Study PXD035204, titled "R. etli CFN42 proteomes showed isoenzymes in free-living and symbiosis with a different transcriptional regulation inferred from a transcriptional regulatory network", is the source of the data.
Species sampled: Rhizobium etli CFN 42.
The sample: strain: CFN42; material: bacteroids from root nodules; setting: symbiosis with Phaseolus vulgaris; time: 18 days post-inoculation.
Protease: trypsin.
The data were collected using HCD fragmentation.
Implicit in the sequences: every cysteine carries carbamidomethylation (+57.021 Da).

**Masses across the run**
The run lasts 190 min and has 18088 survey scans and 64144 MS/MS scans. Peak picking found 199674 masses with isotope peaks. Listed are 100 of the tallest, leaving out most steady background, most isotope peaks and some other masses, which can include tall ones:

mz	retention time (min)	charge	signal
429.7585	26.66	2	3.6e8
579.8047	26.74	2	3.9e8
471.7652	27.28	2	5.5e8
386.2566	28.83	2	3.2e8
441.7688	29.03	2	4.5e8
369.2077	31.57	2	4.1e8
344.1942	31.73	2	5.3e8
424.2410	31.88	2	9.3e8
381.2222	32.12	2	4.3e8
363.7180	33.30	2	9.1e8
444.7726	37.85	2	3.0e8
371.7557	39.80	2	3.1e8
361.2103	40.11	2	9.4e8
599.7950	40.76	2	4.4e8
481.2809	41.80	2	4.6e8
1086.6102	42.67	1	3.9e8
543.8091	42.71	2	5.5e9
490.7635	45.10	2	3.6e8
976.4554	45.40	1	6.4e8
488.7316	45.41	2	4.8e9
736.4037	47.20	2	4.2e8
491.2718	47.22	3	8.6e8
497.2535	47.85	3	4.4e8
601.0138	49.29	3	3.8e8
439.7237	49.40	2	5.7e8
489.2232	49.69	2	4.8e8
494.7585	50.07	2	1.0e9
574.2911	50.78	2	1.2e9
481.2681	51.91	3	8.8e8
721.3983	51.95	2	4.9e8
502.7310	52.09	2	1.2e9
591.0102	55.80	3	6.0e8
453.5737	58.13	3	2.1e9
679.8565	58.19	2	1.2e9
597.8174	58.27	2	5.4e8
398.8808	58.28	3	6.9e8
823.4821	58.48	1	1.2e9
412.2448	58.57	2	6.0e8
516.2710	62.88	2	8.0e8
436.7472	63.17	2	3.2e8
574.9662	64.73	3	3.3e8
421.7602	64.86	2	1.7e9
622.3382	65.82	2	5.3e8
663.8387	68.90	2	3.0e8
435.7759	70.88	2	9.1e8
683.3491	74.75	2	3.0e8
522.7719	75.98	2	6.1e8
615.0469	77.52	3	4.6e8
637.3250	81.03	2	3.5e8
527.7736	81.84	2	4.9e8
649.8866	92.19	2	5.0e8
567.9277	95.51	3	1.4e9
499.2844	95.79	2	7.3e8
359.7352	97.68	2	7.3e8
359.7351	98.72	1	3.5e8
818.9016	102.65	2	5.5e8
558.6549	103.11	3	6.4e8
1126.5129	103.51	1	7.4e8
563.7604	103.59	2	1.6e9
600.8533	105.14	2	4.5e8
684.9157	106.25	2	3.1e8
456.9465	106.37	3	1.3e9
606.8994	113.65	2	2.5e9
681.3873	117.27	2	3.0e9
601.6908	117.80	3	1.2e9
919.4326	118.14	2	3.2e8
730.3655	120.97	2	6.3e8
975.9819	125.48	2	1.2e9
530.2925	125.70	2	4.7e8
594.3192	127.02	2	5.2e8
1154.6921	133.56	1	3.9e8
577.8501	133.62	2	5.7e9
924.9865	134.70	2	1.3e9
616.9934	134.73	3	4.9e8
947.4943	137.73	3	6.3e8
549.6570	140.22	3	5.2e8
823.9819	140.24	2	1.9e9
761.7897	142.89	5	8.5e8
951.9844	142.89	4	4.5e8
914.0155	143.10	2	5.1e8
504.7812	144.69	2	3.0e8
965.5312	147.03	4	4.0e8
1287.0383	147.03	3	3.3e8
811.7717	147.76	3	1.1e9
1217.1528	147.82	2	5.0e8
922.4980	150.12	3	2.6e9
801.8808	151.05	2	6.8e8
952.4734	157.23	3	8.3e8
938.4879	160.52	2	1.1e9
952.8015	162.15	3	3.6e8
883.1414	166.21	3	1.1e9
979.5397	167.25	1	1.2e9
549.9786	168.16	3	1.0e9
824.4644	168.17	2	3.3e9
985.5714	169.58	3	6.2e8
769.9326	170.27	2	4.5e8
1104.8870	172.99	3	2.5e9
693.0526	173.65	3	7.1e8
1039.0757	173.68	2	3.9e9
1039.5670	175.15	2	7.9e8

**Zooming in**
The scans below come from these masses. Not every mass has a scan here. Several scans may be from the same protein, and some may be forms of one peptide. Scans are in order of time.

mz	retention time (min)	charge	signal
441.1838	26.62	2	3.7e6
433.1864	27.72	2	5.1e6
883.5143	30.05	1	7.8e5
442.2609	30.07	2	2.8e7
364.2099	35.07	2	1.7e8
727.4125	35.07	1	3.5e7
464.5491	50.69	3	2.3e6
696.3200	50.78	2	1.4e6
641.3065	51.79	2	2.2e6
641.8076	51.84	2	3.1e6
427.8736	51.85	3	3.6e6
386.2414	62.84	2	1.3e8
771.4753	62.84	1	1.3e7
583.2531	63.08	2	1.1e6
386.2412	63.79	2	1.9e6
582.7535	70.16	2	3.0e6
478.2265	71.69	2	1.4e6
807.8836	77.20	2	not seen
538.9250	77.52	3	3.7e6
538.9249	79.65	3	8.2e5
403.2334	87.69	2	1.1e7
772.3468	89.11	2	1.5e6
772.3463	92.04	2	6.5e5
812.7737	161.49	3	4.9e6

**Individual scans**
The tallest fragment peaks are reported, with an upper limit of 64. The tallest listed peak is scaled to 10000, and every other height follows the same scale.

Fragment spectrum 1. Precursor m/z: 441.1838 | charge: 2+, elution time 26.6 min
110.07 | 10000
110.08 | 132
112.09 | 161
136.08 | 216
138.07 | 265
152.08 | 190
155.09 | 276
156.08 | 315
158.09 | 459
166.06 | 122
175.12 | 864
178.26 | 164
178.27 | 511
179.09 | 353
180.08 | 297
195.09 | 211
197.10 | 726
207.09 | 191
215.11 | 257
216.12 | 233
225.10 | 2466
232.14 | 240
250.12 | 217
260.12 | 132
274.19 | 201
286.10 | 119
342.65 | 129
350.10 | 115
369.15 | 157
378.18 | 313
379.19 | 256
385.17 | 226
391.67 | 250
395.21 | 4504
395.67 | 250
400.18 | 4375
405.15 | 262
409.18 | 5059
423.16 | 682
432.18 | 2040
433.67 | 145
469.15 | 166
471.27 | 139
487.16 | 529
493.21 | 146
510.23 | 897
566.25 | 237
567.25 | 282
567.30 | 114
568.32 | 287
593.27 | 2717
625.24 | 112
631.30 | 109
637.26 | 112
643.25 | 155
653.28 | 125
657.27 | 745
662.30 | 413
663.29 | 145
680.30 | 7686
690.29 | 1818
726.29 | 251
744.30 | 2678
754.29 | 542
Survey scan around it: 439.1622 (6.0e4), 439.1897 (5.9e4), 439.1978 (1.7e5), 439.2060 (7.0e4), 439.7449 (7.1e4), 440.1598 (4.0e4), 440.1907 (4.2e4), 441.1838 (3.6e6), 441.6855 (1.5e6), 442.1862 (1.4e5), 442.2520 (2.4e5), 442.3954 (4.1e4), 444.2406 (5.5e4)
Peaks accounted for:
mz,ion
110.07,immonium H
112.09,immonium R-NH3
136.08,immonium Y
158.09,y1-NH3
175.12,y1
197.10,a2
207.09,b2-H2O
215.11,y2-NH3
225.10,b2
232.14,y2
350.10,int SM[Oxidation]D
378.18,y3-NH3
395.21,y3
409.18,p-CH4SO++
423.16,b4-CH4SO
432.18,p-H2O++
469.15,b4-H2O
487.16,b4
493.21,y4-NH3
510.23,y4
593.27,y5-CH4SO
643.25,b6-CH4SO
657.27,y5
680.30,y6-CH4SO
726.29,y6-H2O
744.30,y6
Call: HSM[Oxidation]DYGR
Est. probability: 0.99
Protein: Oxidoreductase protein (RHE_PF00195, Q2JZA0)

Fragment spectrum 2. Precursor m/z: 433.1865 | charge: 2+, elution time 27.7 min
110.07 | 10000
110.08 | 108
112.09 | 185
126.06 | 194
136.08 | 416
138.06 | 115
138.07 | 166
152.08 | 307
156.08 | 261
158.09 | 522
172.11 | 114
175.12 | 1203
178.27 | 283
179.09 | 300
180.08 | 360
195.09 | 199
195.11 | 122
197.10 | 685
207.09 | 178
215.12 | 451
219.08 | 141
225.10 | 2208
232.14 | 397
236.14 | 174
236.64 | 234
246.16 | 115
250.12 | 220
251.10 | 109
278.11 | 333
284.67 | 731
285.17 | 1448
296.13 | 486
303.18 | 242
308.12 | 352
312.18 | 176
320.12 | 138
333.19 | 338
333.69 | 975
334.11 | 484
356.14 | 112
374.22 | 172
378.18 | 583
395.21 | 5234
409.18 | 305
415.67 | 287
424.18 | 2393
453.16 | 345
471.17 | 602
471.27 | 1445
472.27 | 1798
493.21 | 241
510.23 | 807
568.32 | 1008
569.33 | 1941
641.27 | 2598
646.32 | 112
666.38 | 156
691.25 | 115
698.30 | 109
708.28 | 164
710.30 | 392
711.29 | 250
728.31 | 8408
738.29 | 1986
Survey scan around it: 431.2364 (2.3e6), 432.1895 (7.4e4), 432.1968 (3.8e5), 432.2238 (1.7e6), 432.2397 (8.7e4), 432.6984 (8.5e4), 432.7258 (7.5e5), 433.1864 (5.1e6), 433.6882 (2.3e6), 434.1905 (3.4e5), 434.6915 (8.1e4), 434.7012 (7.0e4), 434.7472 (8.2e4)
Relative to scan 1, this peptide measures about 15.99 Da lighter. Shared peaks include that scan's b2, y1, y2, y3 and y4. Shifted by that mass: that scan's b4 to 471.17, y5 to 641.27, y6 to 728.31.
Peaks accounted for:
mz,ion
110.07,immonium H
112.09,immonium R-NH3
136.08,immonium Y
158.09,y1-NH3
175.12,y1
197.10,a2
207.09,b2-H2O
215.12,y2-NH3
219.08,int SM
225.10,b2
232.14,y2
334.11,int SMD
356.14,b3
378.18,y3-NH3
395.21,y3
424.18,p-H2O++
453.16,b4-H2O
471.17,b4
493.21,y4-NH3
510.23,y4
641.27,y5
691.25,b6
710.30,y6-H2O
711.29,y6-NH3
728.31,y6
Call: HSMDYGR
Est. probability: 0.99
Protein: Oxidoreductase protein (RHE_PF00195, Q2JZA0)

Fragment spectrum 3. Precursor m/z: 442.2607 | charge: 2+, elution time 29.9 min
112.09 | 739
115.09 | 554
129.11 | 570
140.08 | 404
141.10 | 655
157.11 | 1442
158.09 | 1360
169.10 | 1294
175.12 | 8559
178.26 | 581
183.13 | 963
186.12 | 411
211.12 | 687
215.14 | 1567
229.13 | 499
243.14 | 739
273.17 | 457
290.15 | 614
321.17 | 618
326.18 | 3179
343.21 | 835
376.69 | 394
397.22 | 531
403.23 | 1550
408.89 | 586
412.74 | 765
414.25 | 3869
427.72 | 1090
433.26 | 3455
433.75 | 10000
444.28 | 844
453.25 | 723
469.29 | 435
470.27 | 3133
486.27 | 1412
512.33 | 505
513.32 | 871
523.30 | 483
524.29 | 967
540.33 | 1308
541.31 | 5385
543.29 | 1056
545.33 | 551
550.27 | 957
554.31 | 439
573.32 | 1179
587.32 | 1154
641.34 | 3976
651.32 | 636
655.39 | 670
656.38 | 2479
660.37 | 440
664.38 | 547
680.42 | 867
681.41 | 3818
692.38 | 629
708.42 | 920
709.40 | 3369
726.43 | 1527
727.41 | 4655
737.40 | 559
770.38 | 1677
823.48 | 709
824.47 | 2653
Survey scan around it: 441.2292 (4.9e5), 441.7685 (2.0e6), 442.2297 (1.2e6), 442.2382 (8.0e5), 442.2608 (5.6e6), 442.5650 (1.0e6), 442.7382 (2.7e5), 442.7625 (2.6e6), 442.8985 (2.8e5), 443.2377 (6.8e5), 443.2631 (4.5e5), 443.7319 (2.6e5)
Peaks accounted for:
mz,ion
112.09,immonium R-NH3
141.10,int AP-CO
157.11,y1-H2O
158.09,y1-NH3
169.10,int AP
175.12,y1
211.12,b2-NH3
215.14,int LE-CO
229.13,y2-NH3
243.14,int LE
326.18,y3-NH3
343.21,y3
397.22,y4-NH3
414.25,y4
433.26,p-H2O++
433.75,p-NH3++
453.25,b4-NH3
470.27,b4
513.32,a5
523.30,b5-H2O
524.29,b5-NH3
541.31,b5
543.29,y5
656.38,y6
681.41,a7
692.38,b7-NH3
709.40,b7
727.41,y7
Call: RALEAPAR
Est. probability: 0.99
Protein: Chaperonin GroEL 4 (groEL4, Q2JYW6)

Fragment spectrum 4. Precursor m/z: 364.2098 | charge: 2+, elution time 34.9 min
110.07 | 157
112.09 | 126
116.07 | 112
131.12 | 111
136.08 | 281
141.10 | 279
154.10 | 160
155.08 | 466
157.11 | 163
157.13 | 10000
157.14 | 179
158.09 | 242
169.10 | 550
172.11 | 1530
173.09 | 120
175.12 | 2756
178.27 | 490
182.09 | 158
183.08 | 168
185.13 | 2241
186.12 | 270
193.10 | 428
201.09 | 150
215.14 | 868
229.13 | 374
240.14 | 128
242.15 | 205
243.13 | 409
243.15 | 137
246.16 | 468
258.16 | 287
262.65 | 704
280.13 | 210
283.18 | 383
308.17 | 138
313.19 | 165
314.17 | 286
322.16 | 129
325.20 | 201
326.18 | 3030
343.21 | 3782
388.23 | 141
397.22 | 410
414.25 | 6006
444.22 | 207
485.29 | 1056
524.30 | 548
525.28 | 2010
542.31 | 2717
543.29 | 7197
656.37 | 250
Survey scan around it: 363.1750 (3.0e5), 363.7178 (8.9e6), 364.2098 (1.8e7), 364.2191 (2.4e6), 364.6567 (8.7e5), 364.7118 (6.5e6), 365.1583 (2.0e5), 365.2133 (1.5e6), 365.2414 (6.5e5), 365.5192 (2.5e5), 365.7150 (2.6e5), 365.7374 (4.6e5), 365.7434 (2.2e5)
Compared with scan 3, this peptide measures about 156.10 Da lighter. Recurring here: that scan's y1, y3, y4, y5 and y6. Moved by the same mass: scan 3's b4 to 314.17 (b3 here).
Peaks accounted for:
mz,ion
112.09,immonium R-NH3
141.10,int AP-CO
157.11,y1-H2O
157.13,a2
158.09,y1-NH3
169.10,int AP
173.09,int EA-CO
175.12,y1
183.08,int EA-H2O
185.13,b2
201.09,int EA
215.14,int LE-CO
229.13,y2-NH3
240.14,int APA
243.13,int LE
246.16,y2
314.17,b3
325.20,y3-H2O
326.18,y3-NH3
343.21,y3
397.22,y4-NH3
414.25,y4
525.28,y5-H2O
543.29,y5
656.37,y6
Call: ALEAPAR
Est. probability: 0.99
Protein: Chaperonin GroEL 4 (groEL4, Q2JYW6)

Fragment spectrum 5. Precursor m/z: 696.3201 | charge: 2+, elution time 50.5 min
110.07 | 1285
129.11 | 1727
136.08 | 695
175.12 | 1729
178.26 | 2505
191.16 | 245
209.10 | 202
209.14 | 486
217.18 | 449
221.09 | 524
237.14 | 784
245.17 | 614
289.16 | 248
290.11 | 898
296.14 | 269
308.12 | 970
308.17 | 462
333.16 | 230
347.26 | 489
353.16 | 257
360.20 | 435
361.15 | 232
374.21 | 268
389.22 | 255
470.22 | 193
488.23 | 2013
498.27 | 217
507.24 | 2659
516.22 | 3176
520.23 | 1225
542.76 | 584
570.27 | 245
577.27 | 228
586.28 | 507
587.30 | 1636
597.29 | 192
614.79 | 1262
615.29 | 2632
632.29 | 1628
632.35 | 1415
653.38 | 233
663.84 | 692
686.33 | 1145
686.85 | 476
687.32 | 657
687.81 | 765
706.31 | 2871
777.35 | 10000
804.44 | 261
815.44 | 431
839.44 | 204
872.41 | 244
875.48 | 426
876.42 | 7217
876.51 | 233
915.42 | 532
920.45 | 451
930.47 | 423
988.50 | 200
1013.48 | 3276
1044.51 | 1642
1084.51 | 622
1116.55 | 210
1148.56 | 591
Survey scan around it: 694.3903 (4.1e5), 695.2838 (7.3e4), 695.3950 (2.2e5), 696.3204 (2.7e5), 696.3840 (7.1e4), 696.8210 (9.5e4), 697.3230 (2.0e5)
Peaks accounted for:
mz,ion
110.07,immonium H
136.08,immonium Y
175.12,y1
209.10,int AH
209.14,int HV-CO
221.09,b2
237.14,int HV
289.16,y2
290.11,b3-H2O
296.14,int SAH
308.12,b3
308.17,int AHV
353.16,int GSAH
360.20,y3
361.15,b4-H2O
488.23,a5
507.24,y8++
516.22,b5
520.23,y4
542.76,y9++
577.27,y10-H2O++
586.28,y10++
587.30,a6
597.29,b6-H2O
614.79,y11++
615.29,b6
686.33,b7
687.32,p-H2O++
687.81,p-NH3++
706.31,y5
777.35,y6
872.41,b8
876.42,y7
1013.48,y8
1084.51,y9
Call: YGSAHVAWCANR
Est. probability: 0.99
Protein: Lectin-like protein BA14k (RHE_CH00902, Q2KBS3)

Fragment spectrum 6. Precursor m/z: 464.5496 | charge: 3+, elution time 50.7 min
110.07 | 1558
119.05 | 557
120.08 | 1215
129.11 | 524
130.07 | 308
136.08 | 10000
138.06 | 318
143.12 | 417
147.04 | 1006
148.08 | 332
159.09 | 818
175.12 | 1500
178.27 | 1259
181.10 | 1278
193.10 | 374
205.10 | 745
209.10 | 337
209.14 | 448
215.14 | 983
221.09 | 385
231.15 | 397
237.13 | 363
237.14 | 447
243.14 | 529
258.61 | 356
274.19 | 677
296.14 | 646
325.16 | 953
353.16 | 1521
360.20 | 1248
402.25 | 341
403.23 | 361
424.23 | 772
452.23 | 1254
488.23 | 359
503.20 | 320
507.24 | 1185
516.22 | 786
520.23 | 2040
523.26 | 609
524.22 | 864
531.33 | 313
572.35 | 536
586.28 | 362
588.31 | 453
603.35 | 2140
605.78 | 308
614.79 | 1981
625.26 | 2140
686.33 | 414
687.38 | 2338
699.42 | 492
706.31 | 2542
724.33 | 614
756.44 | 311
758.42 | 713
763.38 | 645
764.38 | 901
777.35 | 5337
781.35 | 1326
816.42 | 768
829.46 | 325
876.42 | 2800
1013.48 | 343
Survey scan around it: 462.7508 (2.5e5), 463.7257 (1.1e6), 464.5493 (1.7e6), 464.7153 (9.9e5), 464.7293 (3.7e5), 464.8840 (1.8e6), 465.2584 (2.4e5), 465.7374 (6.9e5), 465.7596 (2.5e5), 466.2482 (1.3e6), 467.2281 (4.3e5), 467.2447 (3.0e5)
The same neutral mass as scan 5, in a different charge state and at about the same time. Shared peaks include that scan's y4, y5, y6, y7, y8, y8++, y10++ and y11++.
Peaks accounted for:
mz,ion
110.07,immonium H
136.08,immonium Y
159.09,immonium W
175.12,y1
193.10,a2
209.10,int AH
209.14,int HV-CO
221.09,b2
237.14,int HV
258.61,b5++
296.14,int SAH
353.16,int GSAH
360.20,y3
488.23,a5
503.20,y4-NH3
507.24,y8++
516.22,b5
520.23,y4
586.28,y10++
605.78,y11-H2O++
614.79,y11++
686.33,b7
706.31,y5
777.35,y6
876.42,y7
1013.48,y8
Call: YGSAHVAWCANR
Est. probability: 0.99
Protein: Lectin-like protein BA14k (RHE_CH00902, Q2KBS3)

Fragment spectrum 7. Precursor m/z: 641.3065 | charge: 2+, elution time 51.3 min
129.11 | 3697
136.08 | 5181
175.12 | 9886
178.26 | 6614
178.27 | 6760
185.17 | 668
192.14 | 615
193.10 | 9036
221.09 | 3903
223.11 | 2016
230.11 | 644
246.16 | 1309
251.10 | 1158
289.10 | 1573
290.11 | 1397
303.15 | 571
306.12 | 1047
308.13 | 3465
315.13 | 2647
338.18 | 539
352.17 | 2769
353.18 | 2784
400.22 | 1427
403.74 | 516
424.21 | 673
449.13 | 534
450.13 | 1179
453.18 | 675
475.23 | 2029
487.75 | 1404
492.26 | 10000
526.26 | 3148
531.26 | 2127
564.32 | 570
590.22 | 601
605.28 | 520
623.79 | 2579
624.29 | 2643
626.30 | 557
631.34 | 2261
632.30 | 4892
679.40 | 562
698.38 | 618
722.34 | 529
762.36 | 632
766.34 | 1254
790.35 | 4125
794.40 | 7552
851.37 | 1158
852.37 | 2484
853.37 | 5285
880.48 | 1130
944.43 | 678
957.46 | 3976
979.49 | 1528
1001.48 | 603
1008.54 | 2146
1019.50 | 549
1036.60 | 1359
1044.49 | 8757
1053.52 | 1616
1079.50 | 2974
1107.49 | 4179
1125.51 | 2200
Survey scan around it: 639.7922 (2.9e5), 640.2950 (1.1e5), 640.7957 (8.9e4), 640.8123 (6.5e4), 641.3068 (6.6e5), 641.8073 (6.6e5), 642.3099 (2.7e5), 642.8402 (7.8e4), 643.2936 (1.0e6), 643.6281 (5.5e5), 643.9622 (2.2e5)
Peaks accounted for:
mz,ion
136.08,immonium Y
175.12,y1
193.10,a2
221.09,b2
223.11,int YS-CO
251.10,int YS
290.11,b3-H2O
308.13,b3
338.18,y2
453.18,b4-H2O
475.23,y4-NH3
487.75,y7++
492.26,y4
531.26,y8++
631.34,y5-NH3
632.30,p-H2O++
762.36,a6
790.35,b6
794.40,y6-NH3
944.43,b8
957.46,y7-NH3
1044.49,y8-NH3
1079.50,a9
1107.49,b9
Call: GYSYYRPGYR
Est. probability: 0.99
Protein: Lectin-like protein BA14k (RHE_CH00902, Q2KBS3)

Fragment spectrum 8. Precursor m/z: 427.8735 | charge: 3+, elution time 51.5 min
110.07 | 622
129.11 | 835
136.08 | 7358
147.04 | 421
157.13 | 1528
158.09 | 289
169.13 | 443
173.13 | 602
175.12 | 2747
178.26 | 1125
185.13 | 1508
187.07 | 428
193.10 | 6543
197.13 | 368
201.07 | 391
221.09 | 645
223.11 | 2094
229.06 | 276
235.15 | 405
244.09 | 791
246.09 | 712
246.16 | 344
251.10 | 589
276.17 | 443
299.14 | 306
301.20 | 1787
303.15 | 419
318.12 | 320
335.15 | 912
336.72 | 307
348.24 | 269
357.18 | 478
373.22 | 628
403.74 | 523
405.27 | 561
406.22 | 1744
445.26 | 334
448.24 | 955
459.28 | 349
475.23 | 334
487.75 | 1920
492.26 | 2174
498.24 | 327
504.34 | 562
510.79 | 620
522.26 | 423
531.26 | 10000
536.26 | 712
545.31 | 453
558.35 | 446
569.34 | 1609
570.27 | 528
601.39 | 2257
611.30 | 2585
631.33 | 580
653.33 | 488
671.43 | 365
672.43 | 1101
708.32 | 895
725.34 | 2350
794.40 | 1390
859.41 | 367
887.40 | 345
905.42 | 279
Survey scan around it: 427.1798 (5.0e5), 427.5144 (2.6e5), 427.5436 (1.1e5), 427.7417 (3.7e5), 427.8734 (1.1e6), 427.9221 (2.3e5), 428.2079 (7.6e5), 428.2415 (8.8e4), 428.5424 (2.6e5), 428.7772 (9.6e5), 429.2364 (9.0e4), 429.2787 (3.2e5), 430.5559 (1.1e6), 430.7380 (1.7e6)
Same neutral mass as scan 7, in a different charge state and at about the same time. Shared peaks include scan 7's b2, y1, y4, y7++ and y8++.
Peaks accounted for:
mz,ion
136.08,immonium Y
158.09,y1-NH3
175.12,y1
193.10,a2
221.09,b2
223.11,int YS-CO
251.10,int YS
406.22,y6++
475.23,y4-NH3
487.75,y7++
492.26,y4
522.26,y8-H2O++
531.26,y8++
570.27,int SYYR
631.33,y5-NH3
794.40,y6-NH3
859.41,a7
887.40,b7
Call: GYSYYRPGYR
Est. probability: 0.99
Protein: Lectin-like protein BA14k (RHE_CH00902, Q2KBS3)

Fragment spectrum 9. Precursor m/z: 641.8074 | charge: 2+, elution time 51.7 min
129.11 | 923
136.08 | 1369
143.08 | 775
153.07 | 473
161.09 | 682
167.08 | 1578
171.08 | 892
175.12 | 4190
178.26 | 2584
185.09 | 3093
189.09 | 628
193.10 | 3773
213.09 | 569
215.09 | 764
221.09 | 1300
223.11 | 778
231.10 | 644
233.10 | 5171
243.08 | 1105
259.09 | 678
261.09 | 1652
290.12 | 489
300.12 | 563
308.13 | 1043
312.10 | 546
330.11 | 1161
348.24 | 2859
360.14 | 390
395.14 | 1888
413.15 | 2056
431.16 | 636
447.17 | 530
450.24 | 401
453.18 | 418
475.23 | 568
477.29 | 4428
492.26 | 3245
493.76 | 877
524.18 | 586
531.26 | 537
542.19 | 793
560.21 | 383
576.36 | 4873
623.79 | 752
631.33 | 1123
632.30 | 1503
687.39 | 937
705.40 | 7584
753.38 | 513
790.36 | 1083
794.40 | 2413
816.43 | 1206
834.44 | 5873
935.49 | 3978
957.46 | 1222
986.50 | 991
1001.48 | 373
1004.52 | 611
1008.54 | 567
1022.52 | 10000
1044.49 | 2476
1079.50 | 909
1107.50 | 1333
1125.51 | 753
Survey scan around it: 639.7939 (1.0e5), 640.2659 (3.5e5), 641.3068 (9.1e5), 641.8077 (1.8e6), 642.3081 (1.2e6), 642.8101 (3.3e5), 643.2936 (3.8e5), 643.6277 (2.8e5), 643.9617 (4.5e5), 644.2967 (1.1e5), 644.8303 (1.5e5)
Peaks accounted for:
mz,ion
136.08,immonium Y
175.12,y1
193.10,a2
221.09,b2
290.12,b3-H2O
308.13,b3
453.18,b4-H2O
475.23,y4-NH3
492.26,y4
531.26,y8++
631.33,y5-NH3
632.30,p-H2O++
790.36,b6
794.40,y6-NH3
957.46,y7-NH3
1044.49,y8-NH3
1079.50,a9
1107.50,b9
Call: GYSYYRPGYR isolated at M+1
Est. probability: 0.75
Next best: anything else (prob. 0.25)
Protein: Lectin-like protein BA14k (RHE_CH00902, Q2KBS3), if the peptide is right

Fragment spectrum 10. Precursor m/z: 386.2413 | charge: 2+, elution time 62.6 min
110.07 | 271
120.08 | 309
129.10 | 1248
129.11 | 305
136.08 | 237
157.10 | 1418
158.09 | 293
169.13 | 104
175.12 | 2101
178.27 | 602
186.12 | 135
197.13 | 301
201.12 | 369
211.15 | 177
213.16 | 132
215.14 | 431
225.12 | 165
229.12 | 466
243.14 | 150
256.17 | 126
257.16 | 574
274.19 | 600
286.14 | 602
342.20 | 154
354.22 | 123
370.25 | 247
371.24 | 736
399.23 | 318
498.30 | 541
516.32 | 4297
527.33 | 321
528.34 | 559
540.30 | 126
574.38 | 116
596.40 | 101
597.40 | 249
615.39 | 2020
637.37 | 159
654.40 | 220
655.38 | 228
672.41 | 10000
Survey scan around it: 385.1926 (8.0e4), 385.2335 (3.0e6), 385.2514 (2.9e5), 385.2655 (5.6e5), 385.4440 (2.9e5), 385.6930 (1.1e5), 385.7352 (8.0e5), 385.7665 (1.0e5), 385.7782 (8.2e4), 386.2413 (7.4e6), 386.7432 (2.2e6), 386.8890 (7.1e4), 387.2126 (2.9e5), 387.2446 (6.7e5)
Peaks accounted for:
mz,ion
129.10,a2
157.10,b2
158.09,y1-NH3
175.12,y1
201.12,int VE-CO
213.16,int IV
215.14,int EI-CO
225.12,int EI-H2O
229.12,int VE
243.14,int EI
256.17,b3
257.16,y2-NH3
274.19,y2
286.14,int GVE
342.20,int VEI
370.25,y3-NH3
399.23,int GVEI
498.30,y4-H2O
516.32,y4
615.39,y5
654.40,y6-H2O
655.38,y6-NH3
672.41,y6
Call: VGVEIVR
Est. probability: 0.85
Next best: anything else (prob. 0.15)
Protein: Chaperonin GroEL 4 (groEL4, Q2JYW6)

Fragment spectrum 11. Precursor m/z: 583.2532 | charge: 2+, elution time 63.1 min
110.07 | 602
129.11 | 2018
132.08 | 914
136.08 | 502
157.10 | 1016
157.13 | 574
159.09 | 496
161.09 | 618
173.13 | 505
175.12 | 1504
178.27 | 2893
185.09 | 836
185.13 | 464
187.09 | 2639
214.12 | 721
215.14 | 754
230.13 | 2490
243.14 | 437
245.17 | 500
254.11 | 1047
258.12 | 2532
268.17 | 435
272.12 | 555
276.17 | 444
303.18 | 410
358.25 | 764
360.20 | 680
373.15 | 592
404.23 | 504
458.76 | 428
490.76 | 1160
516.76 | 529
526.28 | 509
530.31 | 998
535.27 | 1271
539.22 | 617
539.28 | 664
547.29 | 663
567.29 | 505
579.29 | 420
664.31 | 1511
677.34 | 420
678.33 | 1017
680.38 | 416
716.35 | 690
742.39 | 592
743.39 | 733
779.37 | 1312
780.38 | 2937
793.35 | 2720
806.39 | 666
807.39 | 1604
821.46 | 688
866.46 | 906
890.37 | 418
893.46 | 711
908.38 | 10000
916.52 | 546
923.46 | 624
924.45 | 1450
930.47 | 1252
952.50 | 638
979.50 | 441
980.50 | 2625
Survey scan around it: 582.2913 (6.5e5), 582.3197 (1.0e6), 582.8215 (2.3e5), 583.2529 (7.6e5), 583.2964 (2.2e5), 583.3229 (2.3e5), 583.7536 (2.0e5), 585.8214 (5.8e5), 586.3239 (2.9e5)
Peaks accounted for:
mz,ion
159.09,immonium W
175.12,y1
230.13,a2
258.12,b2
276.17,y2
373.15,b3
404.23,y3
535.27,y4
539.22,y8-NH3++
664.31,y5
793.35,y6
890.37,y7-H2O
908.38,y7
Call: AWDEEMQTR
Est. probability: 0.99
Protein: Bifunctional adenosylcobalamin biosynthesis protein (cobP, Q2K7B8)

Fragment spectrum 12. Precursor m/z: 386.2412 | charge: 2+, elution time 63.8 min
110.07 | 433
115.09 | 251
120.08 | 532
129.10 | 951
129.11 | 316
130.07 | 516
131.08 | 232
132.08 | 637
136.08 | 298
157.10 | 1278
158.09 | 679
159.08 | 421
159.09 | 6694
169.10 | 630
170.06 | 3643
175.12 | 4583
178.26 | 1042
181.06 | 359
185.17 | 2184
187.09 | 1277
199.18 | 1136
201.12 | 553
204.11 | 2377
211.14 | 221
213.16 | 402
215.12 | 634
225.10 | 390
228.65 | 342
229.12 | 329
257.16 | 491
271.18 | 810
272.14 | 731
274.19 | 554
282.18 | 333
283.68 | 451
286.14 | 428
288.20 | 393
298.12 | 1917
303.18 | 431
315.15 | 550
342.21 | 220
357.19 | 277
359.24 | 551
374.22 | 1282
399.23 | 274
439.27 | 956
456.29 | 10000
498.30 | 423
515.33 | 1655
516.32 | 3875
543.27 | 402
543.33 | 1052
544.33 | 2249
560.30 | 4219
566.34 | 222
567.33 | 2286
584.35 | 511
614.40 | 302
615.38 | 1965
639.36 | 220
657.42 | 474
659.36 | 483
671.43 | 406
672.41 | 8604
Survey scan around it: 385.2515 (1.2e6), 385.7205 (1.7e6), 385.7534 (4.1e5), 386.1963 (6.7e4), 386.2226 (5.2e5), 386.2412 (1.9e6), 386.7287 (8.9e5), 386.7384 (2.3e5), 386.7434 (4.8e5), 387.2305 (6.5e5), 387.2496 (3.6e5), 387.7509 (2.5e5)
Same precursor as scan 10. Shared peaks include scan 10's b2, y1, y2, y4, y5 and y6.
Peaks accounted for:
mz,ion
129.10,a2
157.10,b2
158.09,y1-NH3
175.12,y1
257.16,y2-NH3
274.19,y2
286.14,int GVE
399.23,int GVEI
498.30,y4-H2O
516.32,y4
615.38,y5
672.41,y6
Call: VGVEIVR
Est. probability: 0.80
Next best: anything else (prob. 0.20)
Protein: Chaperonin GroEL 4 (groEL4, Q2JYW6), if the peptide is right

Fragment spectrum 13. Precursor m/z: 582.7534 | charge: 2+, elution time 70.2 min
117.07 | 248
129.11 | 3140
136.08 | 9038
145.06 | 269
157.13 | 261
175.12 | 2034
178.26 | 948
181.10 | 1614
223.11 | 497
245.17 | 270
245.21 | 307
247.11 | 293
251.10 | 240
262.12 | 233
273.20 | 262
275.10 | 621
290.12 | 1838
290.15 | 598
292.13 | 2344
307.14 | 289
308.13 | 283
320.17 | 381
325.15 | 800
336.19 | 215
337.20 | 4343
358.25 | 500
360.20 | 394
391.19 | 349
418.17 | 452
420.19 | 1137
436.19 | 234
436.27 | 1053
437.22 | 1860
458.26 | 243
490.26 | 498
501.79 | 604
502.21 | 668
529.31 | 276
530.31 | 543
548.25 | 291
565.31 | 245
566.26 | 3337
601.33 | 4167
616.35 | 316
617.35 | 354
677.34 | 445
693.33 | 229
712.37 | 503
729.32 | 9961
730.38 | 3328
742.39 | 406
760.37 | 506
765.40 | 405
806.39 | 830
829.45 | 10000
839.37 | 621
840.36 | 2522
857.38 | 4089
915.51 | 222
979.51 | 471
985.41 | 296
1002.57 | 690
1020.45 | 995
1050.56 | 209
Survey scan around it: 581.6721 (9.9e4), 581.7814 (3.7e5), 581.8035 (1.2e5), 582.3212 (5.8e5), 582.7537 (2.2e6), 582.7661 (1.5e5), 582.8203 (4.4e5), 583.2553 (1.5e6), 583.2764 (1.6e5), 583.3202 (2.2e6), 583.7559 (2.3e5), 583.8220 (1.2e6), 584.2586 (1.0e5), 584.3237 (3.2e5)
Peaks accounted for:
mz,ion
117.07,a2
136.08,immonium Y
145.06,b2
175.12,y1
223.11,int SY-CO
251.10,int SY
290.12,b3-H2O
290.15,y2
292.13,int YQ
308.13,b3
418.17,b4-H2O
420.19,y3-NH3
436.19,b4
437.22,y3
502.21,y7-NH3++
548.25,y4-H2O
566.26,y4
729.32,y5
839.37,y6-H2O
840.36,y6-NH3
857.38,y6
1020.45,y7
Call: GSYQYEFDR
Est. probability: 0.99
Protein: Oxidoreductase protein (RHE_PF00195, Q2JZA0)

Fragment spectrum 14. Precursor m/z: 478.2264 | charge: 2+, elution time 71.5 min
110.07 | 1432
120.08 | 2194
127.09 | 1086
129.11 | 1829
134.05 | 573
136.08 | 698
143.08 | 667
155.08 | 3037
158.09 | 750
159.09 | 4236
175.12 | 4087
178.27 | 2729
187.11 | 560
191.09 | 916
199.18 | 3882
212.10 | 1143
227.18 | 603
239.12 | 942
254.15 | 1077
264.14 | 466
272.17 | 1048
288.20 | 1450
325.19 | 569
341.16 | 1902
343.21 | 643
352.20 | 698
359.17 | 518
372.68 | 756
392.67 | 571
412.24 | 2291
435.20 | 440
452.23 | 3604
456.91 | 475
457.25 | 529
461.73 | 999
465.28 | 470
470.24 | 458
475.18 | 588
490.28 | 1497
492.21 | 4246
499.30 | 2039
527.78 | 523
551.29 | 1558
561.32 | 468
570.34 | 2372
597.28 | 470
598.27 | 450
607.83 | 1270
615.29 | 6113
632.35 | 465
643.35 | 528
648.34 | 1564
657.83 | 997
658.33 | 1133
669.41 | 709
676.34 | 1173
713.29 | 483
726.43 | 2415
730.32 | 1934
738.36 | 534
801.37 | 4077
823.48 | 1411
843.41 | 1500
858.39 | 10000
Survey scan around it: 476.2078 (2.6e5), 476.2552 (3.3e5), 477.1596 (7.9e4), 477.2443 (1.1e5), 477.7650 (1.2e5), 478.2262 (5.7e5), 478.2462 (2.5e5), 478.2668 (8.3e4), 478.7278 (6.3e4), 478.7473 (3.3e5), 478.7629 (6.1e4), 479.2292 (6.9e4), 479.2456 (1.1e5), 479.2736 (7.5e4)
Peaks accounted for:
mz,ion
127.09,a2
136.08,immonium Y
155.08,b2
158.09,y1-NH3
159.09,immonium W
175.12,y1
341.16,b3
392.67,y6-NH3++
435.20,y4-NH3
452.23,y4
598.27,y5-NH3
615.29,y5
801.37,y6
858.39,y7
Call: PGWYGGYR
Est. probability: 0.99
Protein: Lectin-like protein BA14k (RHE_CH00902, Q2KBS3)

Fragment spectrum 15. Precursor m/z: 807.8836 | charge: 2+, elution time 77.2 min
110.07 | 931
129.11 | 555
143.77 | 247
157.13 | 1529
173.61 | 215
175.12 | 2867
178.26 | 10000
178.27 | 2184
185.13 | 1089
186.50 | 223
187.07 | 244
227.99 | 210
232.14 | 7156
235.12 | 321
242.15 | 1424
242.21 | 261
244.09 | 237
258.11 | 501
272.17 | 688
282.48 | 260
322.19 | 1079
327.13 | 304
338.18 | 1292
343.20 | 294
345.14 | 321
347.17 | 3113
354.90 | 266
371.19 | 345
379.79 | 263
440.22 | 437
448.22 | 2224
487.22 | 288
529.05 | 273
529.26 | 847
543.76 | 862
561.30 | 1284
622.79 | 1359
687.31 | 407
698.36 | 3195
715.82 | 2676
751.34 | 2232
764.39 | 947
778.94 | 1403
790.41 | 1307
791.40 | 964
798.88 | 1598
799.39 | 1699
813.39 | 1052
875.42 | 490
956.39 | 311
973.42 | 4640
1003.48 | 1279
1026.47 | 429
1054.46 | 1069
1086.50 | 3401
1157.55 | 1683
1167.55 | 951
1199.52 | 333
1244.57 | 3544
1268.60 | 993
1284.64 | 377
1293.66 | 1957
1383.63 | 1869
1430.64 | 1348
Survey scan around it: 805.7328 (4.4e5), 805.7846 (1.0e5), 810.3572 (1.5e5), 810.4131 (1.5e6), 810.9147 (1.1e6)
Peaks accounted for:
mz,ion
110.07,immonium H
157.13,a2
175.12,y1
185.13,b2
187.07,int GE
232.14,y2
242.15,b3
258.11,int AGE
343.20,a4
345.14,int AGES
347.17,y3
371.19,b4
440.22,b5-H2O
448.22,y4
487.22,y8++
529.26,b6
543.76,y9++
561.30,y5
622.79,y11++
687.31,y12++
698.36,y6
715.82,y13++
751.34,y14++
798.88,p-H2O++
813.39,y7
956.39,y8-NH3
973.42,y8
1026.47,a10
1054.46,b10
1086.50,y9
1157.55,y10
1167.55,b11
1244.57,y11
1268.60,b12
1383.63,b13
1430.64,y13
Call: LAGESALCDHLTN[Deamidated]GR
Est. probability: 0.99
Protein: Oxidoreductase protein (RHE_PF00195, Q2JZA0)

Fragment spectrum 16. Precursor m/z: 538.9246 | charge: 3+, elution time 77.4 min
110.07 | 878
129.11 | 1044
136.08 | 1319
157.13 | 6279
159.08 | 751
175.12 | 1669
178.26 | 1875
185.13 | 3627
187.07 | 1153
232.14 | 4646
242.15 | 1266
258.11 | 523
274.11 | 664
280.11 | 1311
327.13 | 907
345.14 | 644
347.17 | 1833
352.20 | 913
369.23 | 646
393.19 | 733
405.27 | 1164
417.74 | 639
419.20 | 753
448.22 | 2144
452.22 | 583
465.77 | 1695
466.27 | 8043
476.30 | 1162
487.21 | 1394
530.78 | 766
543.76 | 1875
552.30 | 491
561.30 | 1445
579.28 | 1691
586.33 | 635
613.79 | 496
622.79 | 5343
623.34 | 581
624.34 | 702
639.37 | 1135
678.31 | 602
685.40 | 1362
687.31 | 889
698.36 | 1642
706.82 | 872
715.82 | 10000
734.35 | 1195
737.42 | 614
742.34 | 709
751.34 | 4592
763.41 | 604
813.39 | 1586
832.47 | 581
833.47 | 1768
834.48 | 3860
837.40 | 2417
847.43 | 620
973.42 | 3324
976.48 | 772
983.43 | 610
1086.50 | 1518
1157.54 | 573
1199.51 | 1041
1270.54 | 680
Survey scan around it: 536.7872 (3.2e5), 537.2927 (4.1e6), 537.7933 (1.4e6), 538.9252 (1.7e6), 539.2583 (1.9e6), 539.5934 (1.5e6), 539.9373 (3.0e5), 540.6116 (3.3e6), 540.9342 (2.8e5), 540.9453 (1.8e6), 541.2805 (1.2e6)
The same neutral mass as scan 15, in a different charge state and at about the same time. The peaks in common include scan 15's y8++, y9, y9++, y10, y11++, y12++, y13++ and y14++.
Peaks accounted for:
mz,ion
110.07,immonium H
157.13,a2
159.08,int SA
175.12,y1
185.13,b2
187.07,int GE
232.14,y2
242.15,b3
258.11,int AGE
274.11,int GES
345.14,int AGES
347.17,y3
352.20,int HLT
448.22,y4
487.21,y8++
543.76,y9++
561.30,y5
579.28,y10++
613.79,y11-H2O++
622.79,y11++
624.34,b7-H2O
678.31,y12-H2O++
687.31,y12++
698.36,y6
706.82,y13-H2O++
715.82,y13++
742.34,y14-H2O++
751.34,y14++
813.39,y7
973.42,y8
1086.50,y9
1157.54,y10
Call: LAGESALCDHLTN[Deamidated]GR
Est. probability: 0.99
Protein: Oxidoreductase protein (RHE_PF00195, Q2JZA0)

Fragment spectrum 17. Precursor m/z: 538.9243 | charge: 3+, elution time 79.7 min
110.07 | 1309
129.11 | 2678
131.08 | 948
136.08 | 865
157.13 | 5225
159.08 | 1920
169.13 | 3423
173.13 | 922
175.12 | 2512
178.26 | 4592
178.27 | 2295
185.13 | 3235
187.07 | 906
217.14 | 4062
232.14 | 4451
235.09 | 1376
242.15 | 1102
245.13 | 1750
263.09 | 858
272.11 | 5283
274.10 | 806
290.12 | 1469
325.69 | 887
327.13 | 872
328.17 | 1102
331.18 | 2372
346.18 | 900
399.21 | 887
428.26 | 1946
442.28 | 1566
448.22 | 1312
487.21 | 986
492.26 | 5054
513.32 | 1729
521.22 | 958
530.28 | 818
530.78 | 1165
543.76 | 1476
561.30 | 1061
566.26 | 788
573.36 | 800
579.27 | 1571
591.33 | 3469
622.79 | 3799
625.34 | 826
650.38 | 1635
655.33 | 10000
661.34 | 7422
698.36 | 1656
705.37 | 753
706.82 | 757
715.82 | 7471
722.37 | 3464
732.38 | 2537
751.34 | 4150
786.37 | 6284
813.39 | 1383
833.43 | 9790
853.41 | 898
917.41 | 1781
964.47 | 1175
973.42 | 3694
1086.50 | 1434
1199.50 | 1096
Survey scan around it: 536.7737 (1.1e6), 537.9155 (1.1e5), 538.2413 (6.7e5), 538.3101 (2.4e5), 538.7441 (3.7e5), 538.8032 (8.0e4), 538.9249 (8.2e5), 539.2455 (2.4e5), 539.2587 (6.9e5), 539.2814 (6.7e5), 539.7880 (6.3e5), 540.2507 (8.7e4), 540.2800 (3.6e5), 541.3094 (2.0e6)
Same precursor as scan 16, but 2 min later. The peaks in common include scan 16's y8, y8++, y9, y9++, y10++, y11++, y13++ and y14++.
Peaks accounted for:
mz,ion
110.07,immonium H
157.13,a2
175.12,y1
185.13,b2
232.14,y2
242.15,b3
274.10,int GES
448.22,y4
487.21,y8++
543.76,y9++
561.30,y5
579.27,y10++
622.79,y11++
698.36,y6
706.82,y13-H2O++
715.82,y13++
751.34,y14++
813.39,y7
917.41,b9
973.42,y8
1086.50,y9
Call: LAGESALCDHLTN[Deamidated]GR
Est. probability: 0.95
Protein: Oxidoreductase protein (RHE_PF00195, Q2JZA0)

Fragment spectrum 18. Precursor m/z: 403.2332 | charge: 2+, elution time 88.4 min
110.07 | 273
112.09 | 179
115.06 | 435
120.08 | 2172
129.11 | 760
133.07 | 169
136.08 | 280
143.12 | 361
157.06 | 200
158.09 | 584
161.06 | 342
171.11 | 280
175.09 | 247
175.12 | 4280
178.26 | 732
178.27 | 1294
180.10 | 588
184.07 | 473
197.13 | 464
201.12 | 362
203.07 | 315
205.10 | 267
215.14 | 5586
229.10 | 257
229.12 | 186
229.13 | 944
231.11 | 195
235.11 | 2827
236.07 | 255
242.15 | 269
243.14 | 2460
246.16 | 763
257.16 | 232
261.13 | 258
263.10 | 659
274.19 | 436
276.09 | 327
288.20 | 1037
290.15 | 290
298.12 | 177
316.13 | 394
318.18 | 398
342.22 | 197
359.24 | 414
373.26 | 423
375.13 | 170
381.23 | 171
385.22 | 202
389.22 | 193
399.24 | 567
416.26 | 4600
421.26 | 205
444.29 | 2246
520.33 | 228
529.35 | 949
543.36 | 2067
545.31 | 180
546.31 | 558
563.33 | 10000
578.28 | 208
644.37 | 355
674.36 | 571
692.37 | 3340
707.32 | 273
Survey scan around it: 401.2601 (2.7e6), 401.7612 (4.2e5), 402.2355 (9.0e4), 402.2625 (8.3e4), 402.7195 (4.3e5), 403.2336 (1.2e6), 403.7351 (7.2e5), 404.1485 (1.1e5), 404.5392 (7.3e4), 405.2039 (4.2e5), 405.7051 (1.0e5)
Peaks accounted for:
mz,ion
112.09,immonium R-NH3
120.08,immonium F
143.12,int GI-CO
158.09,y1-NH3
171.11,int GI
175.12,y1
205.10,int FG
215.14,a2
229.13,y2-NH3
242.15,int GIA
243.14,b2
246.16,y2
318.18,int FGI
342.22,y3-NH3
359.24,y3
389.22,int FGIA
399.24,y4-NH3
416.26,y4
546.31,y5-NH3
563.33,y5
674.36,y6-H2O
692.37,y6
Call: LEFGIAR
Est. probability: 0.98
Protein: Oxidoreductase protein (RHE_PF00195, Q2JZA0)

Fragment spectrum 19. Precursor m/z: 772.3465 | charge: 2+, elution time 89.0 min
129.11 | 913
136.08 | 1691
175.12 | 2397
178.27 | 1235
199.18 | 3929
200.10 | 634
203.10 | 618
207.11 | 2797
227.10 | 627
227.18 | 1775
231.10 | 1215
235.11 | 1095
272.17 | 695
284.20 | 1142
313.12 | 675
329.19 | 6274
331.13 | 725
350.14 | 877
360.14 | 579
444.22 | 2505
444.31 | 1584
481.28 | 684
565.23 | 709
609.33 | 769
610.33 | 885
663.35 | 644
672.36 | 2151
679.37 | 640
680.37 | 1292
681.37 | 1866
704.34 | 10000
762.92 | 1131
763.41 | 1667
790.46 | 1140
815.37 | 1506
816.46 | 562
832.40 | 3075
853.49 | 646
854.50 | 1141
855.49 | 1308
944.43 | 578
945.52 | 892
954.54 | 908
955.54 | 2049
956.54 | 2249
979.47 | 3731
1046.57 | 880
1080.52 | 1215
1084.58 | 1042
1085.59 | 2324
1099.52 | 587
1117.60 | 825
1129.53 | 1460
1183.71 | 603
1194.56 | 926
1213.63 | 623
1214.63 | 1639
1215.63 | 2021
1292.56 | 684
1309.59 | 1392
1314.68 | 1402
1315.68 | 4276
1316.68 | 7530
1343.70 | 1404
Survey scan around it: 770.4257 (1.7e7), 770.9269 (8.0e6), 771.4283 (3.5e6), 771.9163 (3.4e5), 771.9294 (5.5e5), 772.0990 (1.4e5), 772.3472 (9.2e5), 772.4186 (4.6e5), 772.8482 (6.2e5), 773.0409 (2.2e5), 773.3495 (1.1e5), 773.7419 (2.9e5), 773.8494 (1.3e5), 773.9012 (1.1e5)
Peaks accounted for:
mz,ion
136.08,immonium Y
175.12,y1
207.11,a2
235.11,b2
272.17,y2
313.12,int DNT-H2O
329.19,y3
331.13,int DNT
350.14,b3
444.22,y4
565.23,b5
704.34,y6
815.37,y7-NH3
832.40,y7
979.47,y8
1080.52,y9
1194.56,y10
1292.56,y11-NH3
1309.59,y11
Call: AYDNTFQPYN[Deamidated]GPR
Est. probability: 0.99
Protein: Lectin-like protein BA14k (RHE_CH00902, Q2KBS3)

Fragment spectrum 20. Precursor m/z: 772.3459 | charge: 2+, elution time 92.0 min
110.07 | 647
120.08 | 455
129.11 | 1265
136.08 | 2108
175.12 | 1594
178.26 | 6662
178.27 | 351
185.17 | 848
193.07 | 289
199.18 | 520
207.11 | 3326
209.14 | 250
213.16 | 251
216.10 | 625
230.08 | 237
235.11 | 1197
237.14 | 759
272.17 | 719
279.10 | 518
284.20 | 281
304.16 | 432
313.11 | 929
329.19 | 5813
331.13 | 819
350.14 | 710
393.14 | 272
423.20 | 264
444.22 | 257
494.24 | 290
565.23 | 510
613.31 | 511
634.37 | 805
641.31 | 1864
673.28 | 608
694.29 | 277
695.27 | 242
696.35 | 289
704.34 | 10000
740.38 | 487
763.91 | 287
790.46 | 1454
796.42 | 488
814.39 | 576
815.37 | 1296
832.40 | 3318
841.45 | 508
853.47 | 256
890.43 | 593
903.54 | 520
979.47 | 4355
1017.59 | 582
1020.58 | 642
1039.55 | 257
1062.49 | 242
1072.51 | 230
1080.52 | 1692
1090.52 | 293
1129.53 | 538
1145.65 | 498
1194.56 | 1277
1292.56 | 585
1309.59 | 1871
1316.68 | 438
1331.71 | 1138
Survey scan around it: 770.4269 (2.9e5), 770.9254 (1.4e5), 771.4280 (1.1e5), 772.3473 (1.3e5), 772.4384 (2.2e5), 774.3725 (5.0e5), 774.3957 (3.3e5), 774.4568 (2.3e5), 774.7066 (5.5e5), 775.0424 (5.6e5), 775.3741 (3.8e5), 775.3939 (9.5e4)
The same precursor as scan 19, but 3 min later. Shared peaks include that scan's y3, y4, y6, y7, y8, y9, y10 and y11.
Peaks accounted for:
mz,ion
120.08,immonium F
136.08,immonium Y
175.12,y1
207.11,a2
216.10,int NT
230.08,int DN
235.11,b2
272.17,y2
279.10,int YD
313.11,int DNT-H2O
329.19,y3
331.13,int DNT
350.14,b3
393.14,int YDN
444.22,y4
565.23,b5
694.29,b6-H2O
695.27,b6-NH3
704.34,y6
815.37,y7-NH3
832.40,y7
979.47,y8
1080.52,y9
1194.56,y10
1292.56,y11-NH3
1309.59,y11
Call: AYDNTFQPYN[Deamidated]GPR
Est. probability: 0.99
Protein: Lectin-like protein BA14k (RHE_CH00902, Q2KBS3)

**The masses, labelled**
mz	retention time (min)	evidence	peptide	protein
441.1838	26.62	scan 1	HSM[Oxidation]DYGR	Oxidoreductase protein (Q2JZA0)
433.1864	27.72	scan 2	HSMDYGR	Oxidoreductase protein (Q2JZA0)
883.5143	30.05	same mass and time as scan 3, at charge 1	RALEAPAR	groEL4
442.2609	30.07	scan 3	RALEAPAR	groEL4
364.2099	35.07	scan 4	ALEAPAR	groEL4
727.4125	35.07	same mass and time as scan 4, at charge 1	ALEAPAR	groEL4
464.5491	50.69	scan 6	YGSAHVAWCANR	Lectin-like protein BA14k (Q2KBS3)
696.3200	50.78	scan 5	YGSAHVAWCANR	Lectin-like protein BA14k (Q2KBS3)
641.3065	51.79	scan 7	GYSYYRPGYR	Lectin-like protein BA14k (Q2KBS3)
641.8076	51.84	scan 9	GYSYYRPGYR isolated at M+1 (uncertain)	Lectin-like protein BA14k (Q2KBS3), if the peptide is right
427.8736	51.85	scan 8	GYSYYRPGYR	Lectin-like protein BA14k (Q2KBS3)
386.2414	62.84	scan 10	VGVEIVR	groEL4
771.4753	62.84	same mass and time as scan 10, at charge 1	VGVEIVR	groEL4
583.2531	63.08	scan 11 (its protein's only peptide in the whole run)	AWDEEMQTR	cobP (rests on one peptide)
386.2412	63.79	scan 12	VGVEIVR (uncertain)	groEL4, if the peptide is right
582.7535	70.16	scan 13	GSYQYEFDR	Oxidoreductase protein (Q2JZA0)
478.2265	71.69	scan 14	PGWYGGYR	Lectin-like protein BA14k (Q2KBS3)
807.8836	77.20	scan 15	LAGESALCDHLTN[Deamidated]GR	Oxidoreductase protein (Q2JZA0)
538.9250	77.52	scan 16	LAGESALCDHLTN[Deamidated]GR	Oxidoreductase protein (Q2JZA0)
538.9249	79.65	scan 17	LAGESALCDHLTN[Deamidated]GR	Oxidoreductase protein (Q2JZA0)
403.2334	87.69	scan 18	LEFGIAR	Oxidoreductase protein (Q2JZA0)
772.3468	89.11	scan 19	AYDNTFQPYN[Deamidated]GPR	Lectin-like protein BA14k (Q2KBS3)
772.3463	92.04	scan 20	AYDNTFQPYN[Deamidated]GPR	Lectin-like protein BA14k (Q2KBS3)
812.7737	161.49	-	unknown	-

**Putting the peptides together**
- Scans 1, 2, 13, 15, 16, 17 and 18: 4 peptides of Oxidoreductase protein (RHE_PF00195, Q2JZA0). These scans cover residues 87-117 and 247-253 of its 358 residues.
- Scans 3, 4 and 10: 3 peptides of Chaperonin GroEL 4 (groEL4, Q2JYW6). These scans cover residues 438-452 of its 542 residues. Scan 12 may belong here too.
- Scans 5, 6, 7, 8, 14, 19 and 20: 4 peptides of Lectin-like protein BA14k (RHE_CH00902, Q2KBS3). These scans cover residues 68-85, 115-126 and 132-144 of its 151 residues. Scan 9 may belong here too.